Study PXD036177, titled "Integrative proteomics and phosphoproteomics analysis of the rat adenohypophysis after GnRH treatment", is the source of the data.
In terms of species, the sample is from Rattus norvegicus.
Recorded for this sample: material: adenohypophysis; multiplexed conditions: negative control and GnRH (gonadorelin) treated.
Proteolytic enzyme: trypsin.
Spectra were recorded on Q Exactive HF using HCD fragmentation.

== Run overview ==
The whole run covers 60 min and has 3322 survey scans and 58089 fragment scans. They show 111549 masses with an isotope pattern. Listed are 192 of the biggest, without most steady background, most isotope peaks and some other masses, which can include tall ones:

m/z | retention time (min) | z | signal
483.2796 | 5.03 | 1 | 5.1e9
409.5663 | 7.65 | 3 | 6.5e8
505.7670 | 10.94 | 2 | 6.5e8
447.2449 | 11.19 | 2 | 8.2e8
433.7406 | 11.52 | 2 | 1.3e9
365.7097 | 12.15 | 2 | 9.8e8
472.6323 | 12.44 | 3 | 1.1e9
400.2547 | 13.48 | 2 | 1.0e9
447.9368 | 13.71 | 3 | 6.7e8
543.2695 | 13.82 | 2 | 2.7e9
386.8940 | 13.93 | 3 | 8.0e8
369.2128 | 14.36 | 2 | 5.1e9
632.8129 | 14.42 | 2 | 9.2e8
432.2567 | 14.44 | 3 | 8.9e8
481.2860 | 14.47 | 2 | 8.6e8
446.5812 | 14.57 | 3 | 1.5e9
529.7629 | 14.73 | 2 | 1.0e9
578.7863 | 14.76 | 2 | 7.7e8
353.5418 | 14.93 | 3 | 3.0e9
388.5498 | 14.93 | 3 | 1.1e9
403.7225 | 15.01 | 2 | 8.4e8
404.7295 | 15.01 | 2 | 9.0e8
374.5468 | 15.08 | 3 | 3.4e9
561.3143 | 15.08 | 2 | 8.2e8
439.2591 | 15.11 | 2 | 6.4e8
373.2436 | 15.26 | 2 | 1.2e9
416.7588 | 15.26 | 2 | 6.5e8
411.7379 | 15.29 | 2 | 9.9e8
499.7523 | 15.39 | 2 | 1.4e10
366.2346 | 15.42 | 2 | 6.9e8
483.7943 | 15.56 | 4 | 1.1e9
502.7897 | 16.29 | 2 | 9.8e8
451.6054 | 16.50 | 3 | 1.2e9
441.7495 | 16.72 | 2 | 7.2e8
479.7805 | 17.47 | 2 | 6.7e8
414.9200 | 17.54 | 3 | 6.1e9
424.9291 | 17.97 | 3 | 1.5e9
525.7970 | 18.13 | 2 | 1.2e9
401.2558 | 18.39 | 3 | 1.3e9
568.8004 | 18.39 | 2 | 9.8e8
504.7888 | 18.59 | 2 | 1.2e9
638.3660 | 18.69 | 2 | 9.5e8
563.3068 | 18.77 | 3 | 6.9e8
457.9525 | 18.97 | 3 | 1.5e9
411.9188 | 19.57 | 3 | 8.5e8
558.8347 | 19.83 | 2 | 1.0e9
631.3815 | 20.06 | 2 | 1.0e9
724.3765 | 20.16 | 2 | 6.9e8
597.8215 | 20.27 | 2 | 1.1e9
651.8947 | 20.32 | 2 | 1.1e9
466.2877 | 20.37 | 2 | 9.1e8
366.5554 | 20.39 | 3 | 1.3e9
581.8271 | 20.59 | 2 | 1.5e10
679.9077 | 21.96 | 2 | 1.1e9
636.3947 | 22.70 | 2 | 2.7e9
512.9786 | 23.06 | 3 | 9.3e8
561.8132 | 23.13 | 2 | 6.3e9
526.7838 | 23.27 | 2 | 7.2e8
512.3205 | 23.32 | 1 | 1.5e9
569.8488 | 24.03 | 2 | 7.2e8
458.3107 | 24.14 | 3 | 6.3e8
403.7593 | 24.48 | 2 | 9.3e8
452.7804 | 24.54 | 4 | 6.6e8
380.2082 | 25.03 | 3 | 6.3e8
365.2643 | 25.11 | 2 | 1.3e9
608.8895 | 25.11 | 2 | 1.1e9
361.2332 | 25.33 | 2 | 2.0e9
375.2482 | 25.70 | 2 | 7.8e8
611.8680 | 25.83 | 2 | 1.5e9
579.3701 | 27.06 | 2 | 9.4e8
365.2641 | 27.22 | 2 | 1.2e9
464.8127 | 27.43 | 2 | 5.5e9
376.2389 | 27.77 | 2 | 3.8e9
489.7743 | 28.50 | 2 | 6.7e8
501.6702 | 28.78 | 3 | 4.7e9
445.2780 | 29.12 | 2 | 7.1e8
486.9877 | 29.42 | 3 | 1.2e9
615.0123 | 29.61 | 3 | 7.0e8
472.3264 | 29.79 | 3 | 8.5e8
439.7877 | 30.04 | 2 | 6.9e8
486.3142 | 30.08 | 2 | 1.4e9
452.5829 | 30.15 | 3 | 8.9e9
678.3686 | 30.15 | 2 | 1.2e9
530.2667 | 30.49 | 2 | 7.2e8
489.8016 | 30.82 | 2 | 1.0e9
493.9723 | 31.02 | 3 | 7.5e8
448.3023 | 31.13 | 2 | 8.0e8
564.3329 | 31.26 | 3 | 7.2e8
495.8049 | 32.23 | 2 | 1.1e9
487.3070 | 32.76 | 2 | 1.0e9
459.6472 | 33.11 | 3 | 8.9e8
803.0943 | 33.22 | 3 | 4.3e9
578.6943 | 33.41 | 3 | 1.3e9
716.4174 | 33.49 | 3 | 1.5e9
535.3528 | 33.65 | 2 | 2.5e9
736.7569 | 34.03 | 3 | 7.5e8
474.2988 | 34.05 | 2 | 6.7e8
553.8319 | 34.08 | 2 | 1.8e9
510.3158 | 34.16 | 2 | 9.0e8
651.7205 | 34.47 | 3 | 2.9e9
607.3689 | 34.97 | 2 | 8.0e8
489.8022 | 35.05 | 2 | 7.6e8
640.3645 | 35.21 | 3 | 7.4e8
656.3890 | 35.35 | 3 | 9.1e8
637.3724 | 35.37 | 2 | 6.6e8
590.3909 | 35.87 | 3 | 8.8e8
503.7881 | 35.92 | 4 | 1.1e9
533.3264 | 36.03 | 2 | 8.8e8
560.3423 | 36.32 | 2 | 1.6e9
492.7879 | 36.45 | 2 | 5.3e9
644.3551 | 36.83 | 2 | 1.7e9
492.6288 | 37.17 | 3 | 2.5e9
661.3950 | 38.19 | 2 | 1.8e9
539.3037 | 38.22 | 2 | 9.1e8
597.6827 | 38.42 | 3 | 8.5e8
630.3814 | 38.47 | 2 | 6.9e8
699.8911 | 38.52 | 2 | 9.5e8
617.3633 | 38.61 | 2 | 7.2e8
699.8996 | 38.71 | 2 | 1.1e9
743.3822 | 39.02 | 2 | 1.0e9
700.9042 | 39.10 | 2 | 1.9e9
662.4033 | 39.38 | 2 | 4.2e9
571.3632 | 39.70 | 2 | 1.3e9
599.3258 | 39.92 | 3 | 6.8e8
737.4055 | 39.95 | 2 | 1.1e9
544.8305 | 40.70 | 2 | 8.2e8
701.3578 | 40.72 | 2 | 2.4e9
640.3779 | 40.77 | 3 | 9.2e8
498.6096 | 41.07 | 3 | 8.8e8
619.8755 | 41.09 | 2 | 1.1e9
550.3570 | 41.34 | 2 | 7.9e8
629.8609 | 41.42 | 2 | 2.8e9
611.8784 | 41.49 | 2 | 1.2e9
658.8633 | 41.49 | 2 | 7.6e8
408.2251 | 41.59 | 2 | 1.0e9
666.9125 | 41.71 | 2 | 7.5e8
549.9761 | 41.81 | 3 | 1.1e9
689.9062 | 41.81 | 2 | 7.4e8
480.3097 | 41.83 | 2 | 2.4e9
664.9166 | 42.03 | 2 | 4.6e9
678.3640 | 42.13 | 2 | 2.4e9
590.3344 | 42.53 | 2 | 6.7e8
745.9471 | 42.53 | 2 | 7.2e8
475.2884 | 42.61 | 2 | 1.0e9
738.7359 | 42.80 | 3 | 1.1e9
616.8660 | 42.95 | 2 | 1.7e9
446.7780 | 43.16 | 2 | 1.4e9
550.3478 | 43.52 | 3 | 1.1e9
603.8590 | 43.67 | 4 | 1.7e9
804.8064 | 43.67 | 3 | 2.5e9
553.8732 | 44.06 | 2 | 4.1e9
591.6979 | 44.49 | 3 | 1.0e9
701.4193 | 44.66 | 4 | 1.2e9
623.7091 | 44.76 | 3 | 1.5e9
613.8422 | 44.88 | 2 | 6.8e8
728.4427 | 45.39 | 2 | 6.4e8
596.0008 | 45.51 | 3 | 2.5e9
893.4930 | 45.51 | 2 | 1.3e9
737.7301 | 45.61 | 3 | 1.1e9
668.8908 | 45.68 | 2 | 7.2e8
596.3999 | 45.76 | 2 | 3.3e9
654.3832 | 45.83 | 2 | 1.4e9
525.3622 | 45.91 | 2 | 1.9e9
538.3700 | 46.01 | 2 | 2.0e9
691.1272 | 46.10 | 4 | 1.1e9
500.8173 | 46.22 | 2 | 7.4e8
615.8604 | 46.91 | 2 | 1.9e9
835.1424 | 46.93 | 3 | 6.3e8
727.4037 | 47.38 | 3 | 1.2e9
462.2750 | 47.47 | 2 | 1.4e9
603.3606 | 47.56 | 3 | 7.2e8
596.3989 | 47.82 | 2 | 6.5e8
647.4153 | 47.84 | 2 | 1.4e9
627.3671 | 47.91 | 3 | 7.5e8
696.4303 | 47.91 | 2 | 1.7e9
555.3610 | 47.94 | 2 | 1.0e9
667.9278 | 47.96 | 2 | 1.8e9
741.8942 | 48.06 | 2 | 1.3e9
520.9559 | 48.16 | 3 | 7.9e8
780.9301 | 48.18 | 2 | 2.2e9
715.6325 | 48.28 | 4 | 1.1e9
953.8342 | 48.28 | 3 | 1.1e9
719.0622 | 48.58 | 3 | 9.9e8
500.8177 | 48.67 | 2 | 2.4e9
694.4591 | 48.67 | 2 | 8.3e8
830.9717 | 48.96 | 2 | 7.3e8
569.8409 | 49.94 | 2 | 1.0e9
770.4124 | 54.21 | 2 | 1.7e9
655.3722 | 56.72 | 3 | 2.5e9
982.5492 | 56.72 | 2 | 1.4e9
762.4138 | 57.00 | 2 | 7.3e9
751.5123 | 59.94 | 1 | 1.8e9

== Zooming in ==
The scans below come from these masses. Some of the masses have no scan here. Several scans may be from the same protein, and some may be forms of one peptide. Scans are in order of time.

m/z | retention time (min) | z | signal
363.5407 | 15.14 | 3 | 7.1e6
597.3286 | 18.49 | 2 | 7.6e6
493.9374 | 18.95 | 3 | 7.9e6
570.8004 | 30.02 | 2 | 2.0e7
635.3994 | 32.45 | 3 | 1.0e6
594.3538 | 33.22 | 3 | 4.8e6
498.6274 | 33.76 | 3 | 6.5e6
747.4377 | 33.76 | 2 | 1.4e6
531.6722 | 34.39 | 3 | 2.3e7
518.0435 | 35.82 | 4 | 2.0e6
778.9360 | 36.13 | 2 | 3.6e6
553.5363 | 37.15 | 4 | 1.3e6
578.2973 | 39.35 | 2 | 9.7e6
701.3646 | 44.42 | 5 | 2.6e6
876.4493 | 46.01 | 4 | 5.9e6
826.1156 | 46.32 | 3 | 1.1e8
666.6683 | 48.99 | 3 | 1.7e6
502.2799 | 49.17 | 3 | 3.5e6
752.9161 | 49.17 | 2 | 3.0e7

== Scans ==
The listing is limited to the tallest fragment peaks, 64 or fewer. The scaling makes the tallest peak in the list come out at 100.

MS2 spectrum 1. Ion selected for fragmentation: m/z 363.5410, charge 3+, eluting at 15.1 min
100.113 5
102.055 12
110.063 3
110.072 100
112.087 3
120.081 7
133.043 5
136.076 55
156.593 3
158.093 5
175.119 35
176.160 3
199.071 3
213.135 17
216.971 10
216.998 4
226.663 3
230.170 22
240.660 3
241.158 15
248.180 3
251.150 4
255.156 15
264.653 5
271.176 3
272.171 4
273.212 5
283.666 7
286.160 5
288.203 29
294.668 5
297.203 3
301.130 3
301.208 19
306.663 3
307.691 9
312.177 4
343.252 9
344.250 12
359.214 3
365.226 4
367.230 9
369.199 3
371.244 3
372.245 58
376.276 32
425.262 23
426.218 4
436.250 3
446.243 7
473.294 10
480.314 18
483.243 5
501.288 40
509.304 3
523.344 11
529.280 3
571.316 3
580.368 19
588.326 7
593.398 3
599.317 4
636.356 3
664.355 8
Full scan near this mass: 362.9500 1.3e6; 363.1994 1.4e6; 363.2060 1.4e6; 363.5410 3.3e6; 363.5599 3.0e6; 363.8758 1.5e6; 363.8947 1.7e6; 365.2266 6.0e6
Likeliest peptide: [TMT6plex]-AAEYHLR [near certain, 99%]
Peak annotations: 102.055 immonium E, 110.072 immonium H, 112.087 immonium R-NH3, 136.076 immonium Y, 158.093 y1-NH3, 175.119 y1, 213.135 y3^2, 230.170 whole tag, 251.150 internal HL, 271.176 y2-NH3, 273.212 a1, 288.203 y2, 294.668 y4^2, 301.130 internal YH, 301.208 b1, 344.250 a2, 372.245 b2, 425.262 y3, 473.294 a3, 501.288 b3, 588.326 y4, 636.356 a4, 664.355 b4

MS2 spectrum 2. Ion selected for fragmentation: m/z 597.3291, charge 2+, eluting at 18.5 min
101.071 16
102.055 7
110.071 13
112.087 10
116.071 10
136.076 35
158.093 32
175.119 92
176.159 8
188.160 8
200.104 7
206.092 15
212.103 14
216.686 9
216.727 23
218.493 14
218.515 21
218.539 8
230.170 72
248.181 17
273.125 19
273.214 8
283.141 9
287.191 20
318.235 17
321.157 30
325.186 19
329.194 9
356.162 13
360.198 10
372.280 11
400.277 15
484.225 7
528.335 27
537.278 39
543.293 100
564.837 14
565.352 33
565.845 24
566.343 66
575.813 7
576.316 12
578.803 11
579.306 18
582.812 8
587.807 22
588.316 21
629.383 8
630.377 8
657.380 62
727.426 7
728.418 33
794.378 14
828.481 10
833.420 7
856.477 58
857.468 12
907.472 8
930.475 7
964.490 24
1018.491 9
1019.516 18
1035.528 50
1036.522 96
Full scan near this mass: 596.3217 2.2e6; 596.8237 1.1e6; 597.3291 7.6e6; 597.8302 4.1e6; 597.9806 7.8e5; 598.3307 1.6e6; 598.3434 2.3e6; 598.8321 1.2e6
Likeliest peptide: [TMT6plex]-GLQEAQYR [near certain, 99%]
Peak annotations: 101.071 immonium Q, 102.055 immonium E, 112.087 immonium R-NH3, 136.076 immonium Y, 158.093 y1-NH3, 175.119 y1, 230.170 whole tag, 287.191 b1, 321.157 y2-NH3, 372.280 a2, 400.277 b2, 528.335 b3, 537.278 y4, 588.316 p-H2O^2, 629.383 a4, 657.380 b4, 728.418 b5, 794.378 y6, 828.481 a6, 856.477 b6, 907.472 y7

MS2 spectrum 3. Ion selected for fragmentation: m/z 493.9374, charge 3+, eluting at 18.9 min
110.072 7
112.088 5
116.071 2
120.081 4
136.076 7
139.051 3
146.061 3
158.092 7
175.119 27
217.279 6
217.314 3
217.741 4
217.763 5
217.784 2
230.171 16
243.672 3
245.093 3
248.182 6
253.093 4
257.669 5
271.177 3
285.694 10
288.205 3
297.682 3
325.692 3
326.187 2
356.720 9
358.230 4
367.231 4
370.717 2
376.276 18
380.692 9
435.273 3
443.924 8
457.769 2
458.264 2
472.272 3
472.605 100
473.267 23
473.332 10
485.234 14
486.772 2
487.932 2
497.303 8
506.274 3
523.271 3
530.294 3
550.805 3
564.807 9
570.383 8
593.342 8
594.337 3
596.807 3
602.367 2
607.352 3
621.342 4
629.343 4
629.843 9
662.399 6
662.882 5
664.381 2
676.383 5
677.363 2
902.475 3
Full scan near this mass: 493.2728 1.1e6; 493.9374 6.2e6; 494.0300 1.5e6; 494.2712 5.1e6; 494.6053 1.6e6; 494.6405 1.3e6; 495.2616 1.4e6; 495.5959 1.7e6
Likeliest peptide: [TMT6plex]-QRPEM[Oxidation]GTFLR [near certain, 99%]
Peak annotations: 112.088 immonium R-NH3, 120.081 immonium F, 158.092 y1-NH3, 175.119 y1, 230.171 whole tag, 257.669 b2^2, 271.177 y2-NH3, 288.205 y2, 297.682 b3-NH3^2, 358.230 b1, 370.717 b4^2, 435.273 y3, 472.605 p-CH4SO^3, 487.932 p-H2O^3, 497.303 b2-NH3, 523.271 b7^2, 593.342 y5, 596.807 b8^2, 676.383 y6-CH4SO, 902.475 y8-CH4SO

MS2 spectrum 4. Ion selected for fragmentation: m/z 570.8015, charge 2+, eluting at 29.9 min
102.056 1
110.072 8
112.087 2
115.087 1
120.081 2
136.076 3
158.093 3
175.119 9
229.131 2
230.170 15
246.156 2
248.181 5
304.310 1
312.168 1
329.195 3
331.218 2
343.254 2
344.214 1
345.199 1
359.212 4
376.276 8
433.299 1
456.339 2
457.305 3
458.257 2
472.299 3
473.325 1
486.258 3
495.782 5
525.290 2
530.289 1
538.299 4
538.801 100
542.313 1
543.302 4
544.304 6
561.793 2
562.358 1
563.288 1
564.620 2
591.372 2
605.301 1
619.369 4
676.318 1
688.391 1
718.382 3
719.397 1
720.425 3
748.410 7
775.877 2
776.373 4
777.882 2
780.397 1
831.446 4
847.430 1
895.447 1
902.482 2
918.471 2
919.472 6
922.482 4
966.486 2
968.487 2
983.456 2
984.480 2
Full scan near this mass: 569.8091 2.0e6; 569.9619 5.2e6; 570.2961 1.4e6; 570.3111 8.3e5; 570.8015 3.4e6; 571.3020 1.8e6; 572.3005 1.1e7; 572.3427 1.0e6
Likeliest peptide: [TMT6plex]-ELFEM[Oxidation]AR [near certain, 99%]
Peak annotations: 102.056 immonium E, 112.087 immonium R-NH3, 120.081 immonium F, 158.093 y1-NH3, 175.119 y1, 229.131 y2-NH3, 230.170 whole tag, 246.156 y2, 329.195 y3-CH4SO, 331.218 a1, 359.212 b1, 472.299 b2, 538.801 p-CH4SO^2, 561.793 p-H2O^2, 591.372 a3, 619.369 b3, 748.410 b4, 831.446 b5-CH4SO, 895.447 b5, 902.482 b6-CH4SO, 966.486 b6

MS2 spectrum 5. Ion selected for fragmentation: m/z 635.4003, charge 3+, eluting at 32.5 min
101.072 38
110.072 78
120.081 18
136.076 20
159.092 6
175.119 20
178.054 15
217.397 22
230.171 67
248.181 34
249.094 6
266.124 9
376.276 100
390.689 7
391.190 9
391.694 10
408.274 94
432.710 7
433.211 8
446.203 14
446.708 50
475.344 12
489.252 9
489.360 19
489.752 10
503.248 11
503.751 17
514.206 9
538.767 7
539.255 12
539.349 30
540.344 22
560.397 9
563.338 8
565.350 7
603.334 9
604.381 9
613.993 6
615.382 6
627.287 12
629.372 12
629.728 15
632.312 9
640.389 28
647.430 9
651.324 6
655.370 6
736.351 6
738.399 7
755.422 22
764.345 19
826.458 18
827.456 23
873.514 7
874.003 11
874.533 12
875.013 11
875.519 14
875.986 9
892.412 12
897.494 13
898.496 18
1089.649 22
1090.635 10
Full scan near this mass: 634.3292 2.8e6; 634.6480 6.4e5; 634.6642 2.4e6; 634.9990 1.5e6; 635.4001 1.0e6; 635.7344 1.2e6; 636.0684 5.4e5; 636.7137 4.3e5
Likeliest peptide: [TMT6plex]-K[TMT6plex]IN[Deamidated]SLNQSALK[TMT6plex] [very likely, 95%]
Peak annotations: 101.072 immonium Q, 230.171 whole tag, 376.276 y1, 408.274 b3^2, 489.360 y2, 560.397 y3, 565.350 b6^2, 629.728 p-NH3^3, 647.430 y4, 1089.649 y8

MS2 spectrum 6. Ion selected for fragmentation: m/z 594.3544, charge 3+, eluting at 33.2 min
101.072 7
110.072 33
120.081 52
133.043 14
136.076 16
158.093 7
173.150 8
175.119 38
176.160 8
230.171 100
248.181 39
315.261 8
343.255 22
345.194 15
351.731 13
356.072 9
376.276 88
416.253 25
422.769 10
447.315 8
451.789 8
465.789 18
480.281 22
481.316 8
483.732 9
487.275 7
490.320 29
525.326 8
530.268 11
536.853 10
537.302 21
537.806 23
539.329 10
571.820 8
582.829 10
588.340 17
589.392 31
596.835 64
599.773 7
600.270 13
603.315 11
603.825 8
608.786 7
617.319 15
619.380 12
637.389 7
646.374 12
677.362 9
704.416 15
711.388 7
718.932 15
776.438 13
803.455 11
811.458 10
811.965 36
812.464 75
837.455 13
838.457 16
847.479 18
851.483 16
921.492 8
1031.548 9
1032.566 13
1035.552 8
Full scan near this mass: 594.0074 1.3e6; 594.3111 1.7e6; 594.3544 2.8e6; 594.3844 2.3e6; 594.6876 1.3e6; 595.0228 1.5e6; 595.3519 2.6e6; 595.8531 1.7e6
Likeliest peptide: [TMT6plex]-DK[TMT6plex]EVFDVNK[TMT6plex] [near certain, 99%]
Peak annotations: 120.081 immonium F, 230.171 whole tag, 345.194 b1, 351.731 b2^2, 376.276 y1, 416.253 b3^2, 465.789 b4^2, 490.320 y2, 539.329 b5^2, 589.392 y3, 596.835 b6^2, 646.374 b7^2, 704.416 y4, 718.932 y8^2, 851.483 y5

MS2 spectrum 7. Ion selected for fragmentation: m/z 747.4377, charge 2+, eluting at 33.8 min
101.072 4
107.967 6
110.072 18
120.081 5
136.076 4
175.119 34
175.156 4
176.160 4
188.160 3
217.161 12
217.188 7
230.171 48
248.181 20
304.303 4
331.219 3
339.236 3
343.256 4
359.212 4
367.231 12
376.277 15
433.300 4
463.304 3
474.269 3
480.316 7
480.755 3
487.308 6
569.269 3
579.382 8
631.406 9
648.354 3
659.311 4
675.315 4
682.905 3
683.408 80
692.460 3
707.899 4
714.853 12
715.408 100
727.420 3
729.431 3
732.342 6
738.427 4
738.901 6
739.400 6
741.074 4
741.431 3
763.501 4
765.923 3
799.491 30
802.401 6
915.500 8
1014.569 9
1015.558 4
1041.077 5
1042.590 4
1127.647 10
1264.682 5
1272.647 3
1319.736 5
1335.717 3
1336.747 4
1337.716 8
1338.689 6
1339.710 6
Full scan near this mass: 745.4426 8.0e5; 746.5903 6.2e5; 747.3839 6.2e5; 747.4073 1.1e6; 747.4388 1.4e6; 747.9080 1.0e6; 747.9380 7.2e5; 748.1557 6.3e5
Likeliest peptide: [TMT6plex]-HLVIAQELADR [near certain, 99%]
Peak annotations: 101.072 immonium Q, 110.072 immonium H, 175.119 y1, 230.171 whole tag, 339.236 a1, 367.231 b1, 474.269 y4, 480.316 b2, 579.382 b3, 692.460 b4, 738.427 p-H2O^2, 763.501 b5, 802.401 y7, 915.500 y8, 1014.569 y9, 1127.647 y10, 1319.736 b10

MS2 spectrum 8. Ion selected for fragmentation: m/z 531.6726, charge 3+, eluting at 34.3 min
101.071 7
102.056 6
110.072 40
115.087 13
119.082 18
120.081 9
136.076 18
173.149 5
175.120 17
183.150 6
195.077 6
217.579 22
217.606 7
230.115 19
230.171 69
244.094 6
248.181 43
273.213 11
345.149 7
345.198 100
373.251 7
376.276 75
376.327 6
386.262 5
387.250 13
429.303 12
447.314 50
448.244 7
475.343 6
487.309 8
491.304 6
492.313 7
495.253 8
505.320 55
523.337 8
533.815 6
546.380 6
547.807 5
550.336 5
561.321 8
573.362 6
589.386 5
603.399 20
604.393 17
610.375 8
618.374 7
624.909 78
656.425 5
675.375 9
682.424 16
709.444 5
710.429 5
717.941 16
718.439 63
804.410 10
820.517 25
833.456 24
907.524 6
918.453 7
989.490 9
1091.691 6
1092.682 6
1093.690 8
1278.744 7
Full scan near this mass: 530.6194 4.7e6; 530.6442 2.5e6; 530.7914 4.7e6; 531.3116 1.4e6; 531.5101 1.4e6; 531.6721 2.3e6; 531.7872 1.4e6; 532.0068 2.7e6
Likeliest peptide: [TMT6plex]-N[Deamidated]AK[TMT6plex]PLSFK[TMT6plex] [near certain, 99%]
Peak annotations: 120.081 immonium F, 230.171 whole tag, 345.198 b1, 376.276 y1, 387.250 b3^2, 492.313 b5^2, 523.337 y2, 589.386 y6^2, 610.375 y3, 624.909 y7^2, 820.517 y5

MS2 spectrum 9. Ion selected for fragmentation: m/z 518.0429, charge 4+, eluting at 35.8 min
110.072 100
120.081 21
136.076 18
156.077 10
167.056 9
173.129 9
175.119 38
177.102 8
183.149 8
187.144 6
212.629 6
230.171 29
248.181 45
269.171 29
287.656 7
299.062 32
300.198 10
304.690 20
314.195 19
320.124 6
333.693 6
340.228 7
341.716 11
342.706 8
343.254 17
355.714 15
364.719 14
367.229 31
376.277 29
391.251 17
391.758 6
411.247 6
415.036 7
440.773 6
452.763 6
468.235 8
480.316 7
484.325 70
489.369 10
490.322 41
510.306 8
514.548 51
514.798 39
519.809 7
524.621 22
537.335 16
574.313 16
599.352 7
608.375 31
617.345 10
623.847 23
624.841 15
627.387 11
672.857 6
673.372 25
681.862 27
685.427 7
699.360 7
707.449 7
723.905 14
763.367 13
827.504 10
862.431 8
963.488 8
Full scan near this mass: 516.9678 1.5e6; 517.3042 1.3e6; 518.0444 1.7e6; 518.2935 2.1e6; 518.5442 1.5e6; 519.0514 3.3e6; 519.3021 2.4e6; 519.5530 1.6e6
Likeliest peptide: [TMT6plex]-HLGAVNTIVFVDENRR [near certain, 99%]
Peak annotations: 110.072 immonium H, 120.081 immonium F, 175.119 y1, 230.171 whole tag, 269.171 b3^2, 287.656 y4^2, 304.690 b4^2, 314.195 y2-NH3, 367.229 b1, 411.247 b6^2, 452.763 b7-H2O^2, 468.235 y7^2, 480.316 b2, 537.335 b3, 574.313 y4, 608.375 b4, 624.841 y10^2, 672.857 y11-H2O^2, 681.862 y11^2, 707.449 b5

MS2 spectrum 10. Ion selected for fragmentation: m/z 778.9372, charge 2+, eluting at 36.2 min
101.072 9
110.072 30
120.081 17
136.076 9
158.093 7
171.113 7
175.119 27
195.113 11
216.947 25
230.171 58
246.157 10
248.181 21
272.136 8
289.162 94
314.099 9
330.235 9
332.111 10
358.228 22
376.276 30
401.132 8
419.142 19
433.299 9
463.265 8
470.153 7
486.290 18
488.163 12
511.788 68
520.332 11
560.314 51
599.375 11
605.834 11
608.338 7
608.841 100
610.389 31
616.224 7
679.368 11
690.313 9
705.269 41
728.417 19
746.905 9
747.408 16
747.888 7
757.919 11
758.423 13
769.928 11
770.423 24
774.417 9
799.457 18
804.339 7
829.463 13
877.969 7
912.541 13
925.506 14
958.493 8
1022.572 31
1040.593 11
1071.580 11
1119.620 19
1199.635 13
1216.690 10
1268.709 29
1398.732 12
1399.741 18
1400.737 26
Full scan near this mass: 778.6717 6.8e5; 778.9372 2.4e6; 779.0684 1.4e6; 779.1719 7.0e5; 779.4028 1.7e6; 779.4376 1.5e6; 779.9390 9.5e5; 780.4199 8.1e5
Likeliest peptide: [TMT6plex]-QQLEALQLDGGR [near certain, 99%]
Peak annotations: 101.072 immonium Q, 158.093 y1-NH3, 175.119 y1, 230.171 whole tag, 272.136 y3-NH3, 289.162 y3, 330.235 a1, 358.228 b1, 486.290 b2, 599.375 b3, 728.417 b4, 758.423 y7, 769.928 p-H2O^2, 770.423 p-NH3^2, 799.457 b5, 829.463 y8, 912.541 b6, 958.493 y9, 1022.572 b7-H2O, 1040.593 b7, 1071.580 y10, 1199.635 y11, 1268.709 b9

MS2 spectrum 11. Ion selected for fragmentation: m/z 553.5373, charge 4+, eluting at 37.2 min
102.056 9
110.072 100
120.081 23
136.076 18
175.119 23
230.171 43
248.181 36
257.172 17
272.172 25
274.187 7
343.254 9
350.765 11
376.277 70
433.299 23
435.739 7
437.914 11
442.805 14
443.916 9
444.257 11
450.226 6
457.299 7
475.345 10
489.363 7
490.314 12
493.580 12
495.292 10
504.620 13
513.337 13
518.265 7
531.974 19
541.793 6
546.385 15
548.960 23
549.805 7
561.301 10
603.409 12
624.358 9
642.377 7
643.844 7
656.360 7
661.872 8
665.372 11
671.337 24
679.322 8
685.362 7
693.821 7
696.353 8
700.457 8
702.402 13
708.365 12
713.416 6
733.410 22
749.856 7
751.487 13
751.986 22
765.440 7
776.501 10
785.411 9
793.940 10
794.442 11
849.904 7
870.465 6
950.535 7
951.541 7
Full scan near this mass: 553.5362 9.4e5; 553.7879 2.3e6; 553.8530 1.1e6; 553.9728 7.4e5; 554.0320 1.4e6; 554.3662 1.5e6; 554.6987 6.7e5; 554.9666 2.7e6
Likeliest peptide: [TMT6plex]-FLQDHGSDSFLAEHK[TMT6plex], carrying a sodium ion in place of a proton (+21.982 Da) at an undetermined site [very likely, 90%]
Peak annotations: 102.056 immonium E, 110.072 immonium H, 120.081 immonium F, 230.171 whole tag, 257.172 y2^2, 376.277 y1, 435.739 b5^2, 493.580 y11^3, 513.337 y2, 642.377 y3, 671.337 y10^2, 713.416 y4, 733.410 b4, 749.856 b11^2, 849.904 b13^2, 870.465 b5

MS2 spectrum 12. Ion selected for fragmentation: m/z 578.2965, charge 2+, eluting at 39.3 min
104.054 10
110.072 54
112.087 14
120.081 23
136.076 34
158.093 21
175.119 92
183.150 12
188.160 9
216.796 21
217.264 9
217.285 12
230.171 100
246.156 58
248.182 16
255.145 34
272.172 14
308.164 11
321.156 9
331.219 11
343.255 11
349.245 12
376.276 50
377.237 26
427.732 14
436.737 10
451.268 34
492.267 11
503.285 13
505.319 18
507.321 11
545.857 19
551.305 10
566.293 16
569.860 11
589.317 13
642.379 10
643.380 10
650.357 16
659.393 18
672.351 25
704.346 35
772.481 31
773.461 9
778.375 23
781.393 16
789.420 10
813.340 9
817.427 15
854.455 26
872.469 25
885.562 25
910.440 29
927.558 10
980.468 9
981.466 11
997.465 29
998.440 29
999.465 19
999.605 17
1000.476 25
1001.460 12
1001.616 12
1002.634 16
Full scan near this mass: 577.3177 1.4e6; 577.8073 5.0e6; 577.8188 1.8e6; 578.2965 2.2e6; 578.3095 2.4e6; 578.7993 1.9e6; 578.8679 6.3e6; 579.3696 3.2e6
Likeliest peptide: [TMT6plex]-LC[Carbamidomethyl]FMEAR [near certain, 99%]
Peak annotations: 104.054 immonium M, 112.087 immonium R-NH3, 120.081 immonium F, 158.093 y1-NH3, 175.119 y1, 230.171 whole tag, 246.156 y2, 343.255 b1, 503.285 b2, 650.357 b3, 781.393 b4, 813.340 y6, 910.440 b5, 981.466 b6
Probably co-isolated: [TMT6plex]-FPDDLYR (2+), giving 451.268 y3, 566.293 y4, 589.317 b3, 704.346 b4, 778.375 y6, 817.427 b5

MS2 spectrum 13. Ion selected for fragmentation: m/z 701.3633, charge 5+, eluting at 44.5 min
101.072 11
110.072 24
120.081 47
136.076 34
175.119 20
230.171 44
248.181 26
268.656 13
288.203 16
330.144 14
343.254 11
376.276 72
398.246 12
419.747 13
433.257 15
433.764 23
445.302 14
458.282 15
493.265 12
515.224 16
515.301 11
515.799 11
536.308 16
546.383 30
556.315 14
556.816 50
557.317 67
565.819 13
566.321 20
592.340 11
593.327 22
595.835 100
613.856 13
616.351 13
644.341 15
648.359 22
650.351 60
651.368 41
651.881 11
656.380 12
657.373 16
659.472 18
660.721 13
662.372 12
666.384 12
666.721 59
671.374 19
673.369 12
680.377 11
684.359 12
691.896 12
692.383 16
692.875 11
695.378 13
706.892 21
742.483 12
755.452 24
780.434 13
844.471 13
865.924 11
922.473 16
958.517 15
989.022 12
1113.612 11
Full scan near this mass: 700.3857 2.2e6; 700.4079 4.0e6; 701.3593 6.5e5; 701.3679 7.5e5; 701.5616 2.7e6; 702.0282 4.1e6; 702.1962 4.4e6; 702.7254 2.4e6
Likeliest peptide: [TMT6plex]-IDPTVTM[Oxidation]MQVEEK[TMT6plex]PDVTYSDVGGC[Carbamidomethyl]K[TMT6plex] [toss-up, 55%]; [TMT6plex]-IDPTVTMM[Oxidation]QVEEK[TMT6plex]PDVTYSDVGGC[Carbamidomethyl]K[TMT6plex] [long shot, 35%]
Positional isomers that this scan does not fully resolve.
Peak annotations, taking the likeliest candidate: 101.072 immonium Q, 136.076 immonium Y, 230.171 whole tag, 268.656 y2^2, 343.254 b1, 376.276 y1, 458.282 b2, 536.308 y2, 593.327 y3, 616.351 internal EEK[TMT6plex], 650.351 y4, 656.380 b4, 755.452 b5, 989.022 b13^2

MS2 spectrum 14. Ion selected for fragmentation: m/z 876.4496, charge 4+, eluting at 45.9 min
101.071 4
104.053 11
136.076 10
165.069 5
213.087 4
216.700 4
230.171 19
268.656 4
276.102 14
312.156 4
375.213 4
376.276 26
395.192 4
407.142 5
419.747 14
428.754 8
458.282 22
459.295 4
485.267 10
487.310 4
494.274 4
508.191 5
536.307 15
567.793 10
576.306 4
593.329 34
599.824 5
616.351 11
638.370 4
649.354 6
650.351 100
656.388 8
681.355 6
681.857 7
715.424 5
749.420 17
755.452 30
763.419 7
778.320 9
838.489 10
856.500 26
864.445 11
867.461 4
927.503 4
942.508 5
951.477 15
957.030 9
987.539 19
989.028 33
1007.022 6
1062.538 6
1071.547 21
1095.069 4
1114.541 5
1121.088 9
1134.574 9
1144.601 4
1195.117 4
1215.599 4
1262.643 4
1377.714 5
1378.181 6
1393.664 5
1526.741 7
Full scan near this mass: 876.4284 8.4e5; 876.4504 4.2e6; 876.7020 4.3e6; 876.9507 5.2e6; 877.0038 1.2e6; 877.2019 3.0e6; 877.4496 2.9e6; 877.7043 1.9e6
Likeliest peptide: [TMT6plex]-IDPTVTMM[Oxidation]QVEEK[TMT6plex]PDVTYSDVGGC[Carbamidomethyl]K[TMT6plex] [near certain, 98%]
Peak annotations: 101.071 immonium Q, 104.053 immonium M, 136.076 immonium Y, 213.087 internal DP, 230.171 whole tag, 268.656 y2^2, 276.102 internal M[Oxidation]Q, 312.156 internal PDV, 375.213 y5^2, 376.276 y1, 407.142 internal MM[Oxidation]Q, 458.282 b2, 487.310 internal EK[TMT6plex], 508.191 internal TMM[Oxidation]Q, 536.307 y2, 576.306 y3-NH3, 593.329 y3, 616.351 internal EEK[TMT6plex], 638.370 b4-H2O, 650.351 y4, 656.388 b4, 715.424 internal VEEK[TMT6plex], 749.420 y5, 755.452 b5, 838.489 b6-H2O, 856.500 b6, 864.445 y6, 942.508 y13^2, 951.477 y7, 987.539 b7, 989.028 b13^2, 1007.022 y14^2, 1062.538 y15-H2O^2, 1071.547 y15^2, 1095.069 b15^2, 1114.541 y8, 1121.088 y16^2, 1134.574 b8, 1144.601 b16^2, 1195.117 b17^2, 1215.599 y9, 1262.643 b9, 1526.741 y12

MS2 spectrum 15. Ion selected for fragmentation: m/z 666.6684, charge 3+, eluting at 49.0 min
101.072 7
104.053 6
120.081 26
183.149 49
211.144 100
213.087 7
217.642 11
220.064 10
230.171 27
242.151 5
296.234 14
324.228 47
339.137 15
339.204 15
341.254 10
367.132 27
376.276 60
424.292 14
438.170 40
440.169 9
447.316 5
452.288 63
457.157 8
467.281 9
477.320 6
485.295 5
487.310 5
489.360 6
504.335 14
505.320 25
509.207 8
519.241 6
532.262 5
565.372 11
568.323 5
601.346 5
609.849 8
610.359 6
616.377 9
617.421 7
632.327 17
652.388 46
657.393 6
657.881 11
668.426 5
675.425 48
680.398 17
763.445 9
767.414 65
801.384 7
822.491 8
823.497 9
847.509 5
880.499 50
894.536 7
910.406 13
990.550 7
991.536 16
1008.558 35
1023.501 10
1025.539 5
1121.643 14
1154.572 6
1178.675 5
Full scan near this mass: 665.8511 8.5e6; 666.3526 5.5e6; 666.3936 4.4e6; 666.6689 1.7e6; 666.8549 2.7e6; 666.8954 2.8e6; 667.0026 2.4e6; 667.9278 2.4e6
Likeliest peptide: [TMT6plex]-GPTM[Oxidation]PDEDFFSLIQR [very likely, 90%]
Peak annotations: 101.072 immonium Q, 104.053 immonium M, 120.081 immonium F, 230.171 whole tag, 467.281 b3-H2O, 485.295 b3, 616.377 y5, 632.327 b4, 763.445 y6, 1025.539 y8

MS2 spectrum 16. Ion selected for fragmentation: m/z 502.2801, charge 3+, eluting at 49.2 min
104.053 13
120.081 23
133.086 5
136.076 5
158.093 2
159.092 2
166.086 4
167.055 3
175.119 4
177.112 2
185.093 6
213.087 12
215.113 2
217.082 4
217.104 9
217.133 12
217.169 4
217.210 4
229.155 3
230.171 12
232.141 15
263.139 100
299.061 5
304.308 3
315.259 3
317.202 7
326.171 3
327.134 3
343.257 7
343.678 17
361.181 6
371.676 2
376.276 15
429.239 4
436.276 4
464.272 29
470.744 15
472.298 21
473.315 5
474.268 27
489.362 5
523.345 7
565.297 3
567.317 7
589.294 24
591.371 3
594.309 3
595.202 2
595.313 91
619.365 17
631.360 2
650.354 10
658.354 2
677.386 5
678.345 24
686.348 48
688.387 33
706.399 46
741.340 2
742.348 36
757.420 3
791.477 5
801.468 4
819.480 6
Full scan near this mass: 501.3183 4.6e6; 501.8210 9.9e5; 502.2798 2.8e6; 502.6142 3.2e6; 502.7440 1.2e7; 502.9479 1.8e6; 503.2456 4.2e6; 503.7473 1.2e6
Likeliest peptide: [TMT6plex]-IEFSLPDLEGR [near certain, 99%]
Peak annotations: 120.081 immonium F, 158.093 y1-NH3, 175.119 y1, 215.113 y2-NH3, 230.171 whole tag, 232.141 y2, 315.259 a1, 326.171 internal LPD, 343.257 b1, 343.678 y6^2, 361.181 y3, 472.298 b2, 474.268 y4, 589.294 y5, 591.371 a3, 619.365 b3, 686.348 y6, 688.387 b4-H2O, 706.399 b4, 801.468 b5-H2O, 819.480 b5

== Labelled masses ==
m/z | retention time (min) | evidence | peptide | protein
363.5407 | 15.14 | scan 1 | [TMT6plex]-AAEYHLR | Gpsm1
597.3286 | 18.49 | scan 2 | [TMT6plex]-GLQEAQYR | Ddx10
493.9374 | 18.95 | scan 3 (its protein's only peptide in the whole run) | [TMT6plex]-QRPEM[Oxidation]GTFLR | Tmem245 (rests on one peptide)
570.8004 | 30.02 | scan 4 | [TMT6plex]-ELFEM[Oxidation]AR | Psmc2
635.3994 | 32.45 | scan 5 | [TMT6plex]-K[TMT6plex]IN[Deamidated]SLNQSALK[TMT6plex] | Kifbp
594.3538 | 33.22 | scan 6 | [TMT6plex]-DK[TMT6plex]EVFDVNK[TMT6plex] | Ddx10
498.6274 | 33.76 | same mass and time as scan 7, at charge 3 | [TMT6plex]-HLVIAQELADR | Gpsm1
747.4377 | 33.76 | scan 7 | [TMT6plex]-HLVIAQELADR | Gpsm1
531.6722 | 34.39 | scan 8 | [TMT6plex]-N[Deamidated]AK[TMT6plex]PLSFK[TMT6plex] | Fkbp3
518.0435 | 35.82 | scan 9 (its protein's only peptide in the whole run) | [TMT6plex]-HLGAVNTIVFVDENRR | Cdc40 (rests on one peptide)
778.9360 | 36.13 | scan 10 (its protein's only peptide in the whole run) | [TMT6plex]-QQLEALQLDGGR | Krt7 (or a close relative) (rests on one peptide)
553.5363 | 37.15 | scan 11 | [TMT6plex]-FLQDHGSDSFLAEHK[TMT6plex] with a sodium ion in place of a proton (+21.982 Da); the site is not settled | Fkbp3
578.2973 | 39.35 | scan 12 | [TMT6plex]-LC[Carbamidomethyl]FMEAR | Kifbp
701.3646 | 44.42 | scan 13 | [TMT6plex]-IDPTVTM[Oxidation]MQVEEK[TMT6plex]PDVTYSDVGGC[Carbamidomethyl]K[TMT6plex] (site uncertain) | Psmc2
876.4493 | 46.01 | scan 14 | [TMT6plex]-IDPTVTMM[Oxidation]QVEEK[TMT6plex]PDVTYSDVGGC[Carbamidomethyl]K[TMT6plex] | Psmc2
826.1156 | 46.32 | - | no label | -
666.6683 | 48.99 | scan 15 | [TMT6plex]-GPTM[Oxidation]PDEDFFSLIQR | Gpsm1
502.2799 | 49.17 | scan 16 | [TMT6plex]-IEFSLPDLEGR | Psmc2
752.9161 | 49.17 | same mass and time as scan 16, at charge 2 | [TMT6plex]-IEFSLPDLEGR | Psmc2

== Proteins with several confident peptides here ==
- Scans 1, 7 and 15: 3 peptides of G-protein-signaling modulator 1 (Gpsm1, Q9R080). These scans cover residues 305-322 and 623-637 of its 673 residues.
- Scans 2 and 6: 2 peptides of ATP-dependent RNA helicase (Ddx10, D3ZBY5). These scans cover residues 83-90 and 495-503 of its 884 residues.
- Scans 4, 13, 14 and 16: 3 peptides of 26S proteasome regulatory subunit 7 (Psmc2, Q63347). These scans cover residues 157-181, 259-265 and 341-351 of its 433 residues.
- Scans 5 and 12: 2 peptides of KIF-binding protein (Kifbp, Q4G074). These scans cover residues 260-266 and 501-511 of its 617 residues.
- Scans 8 and 11: 2 peptides of peptidylprolyl isomerase (Fkbp3, A0A8I6AGJ8). These scans cover residues 28-42 and 158-165 of its 251 residues.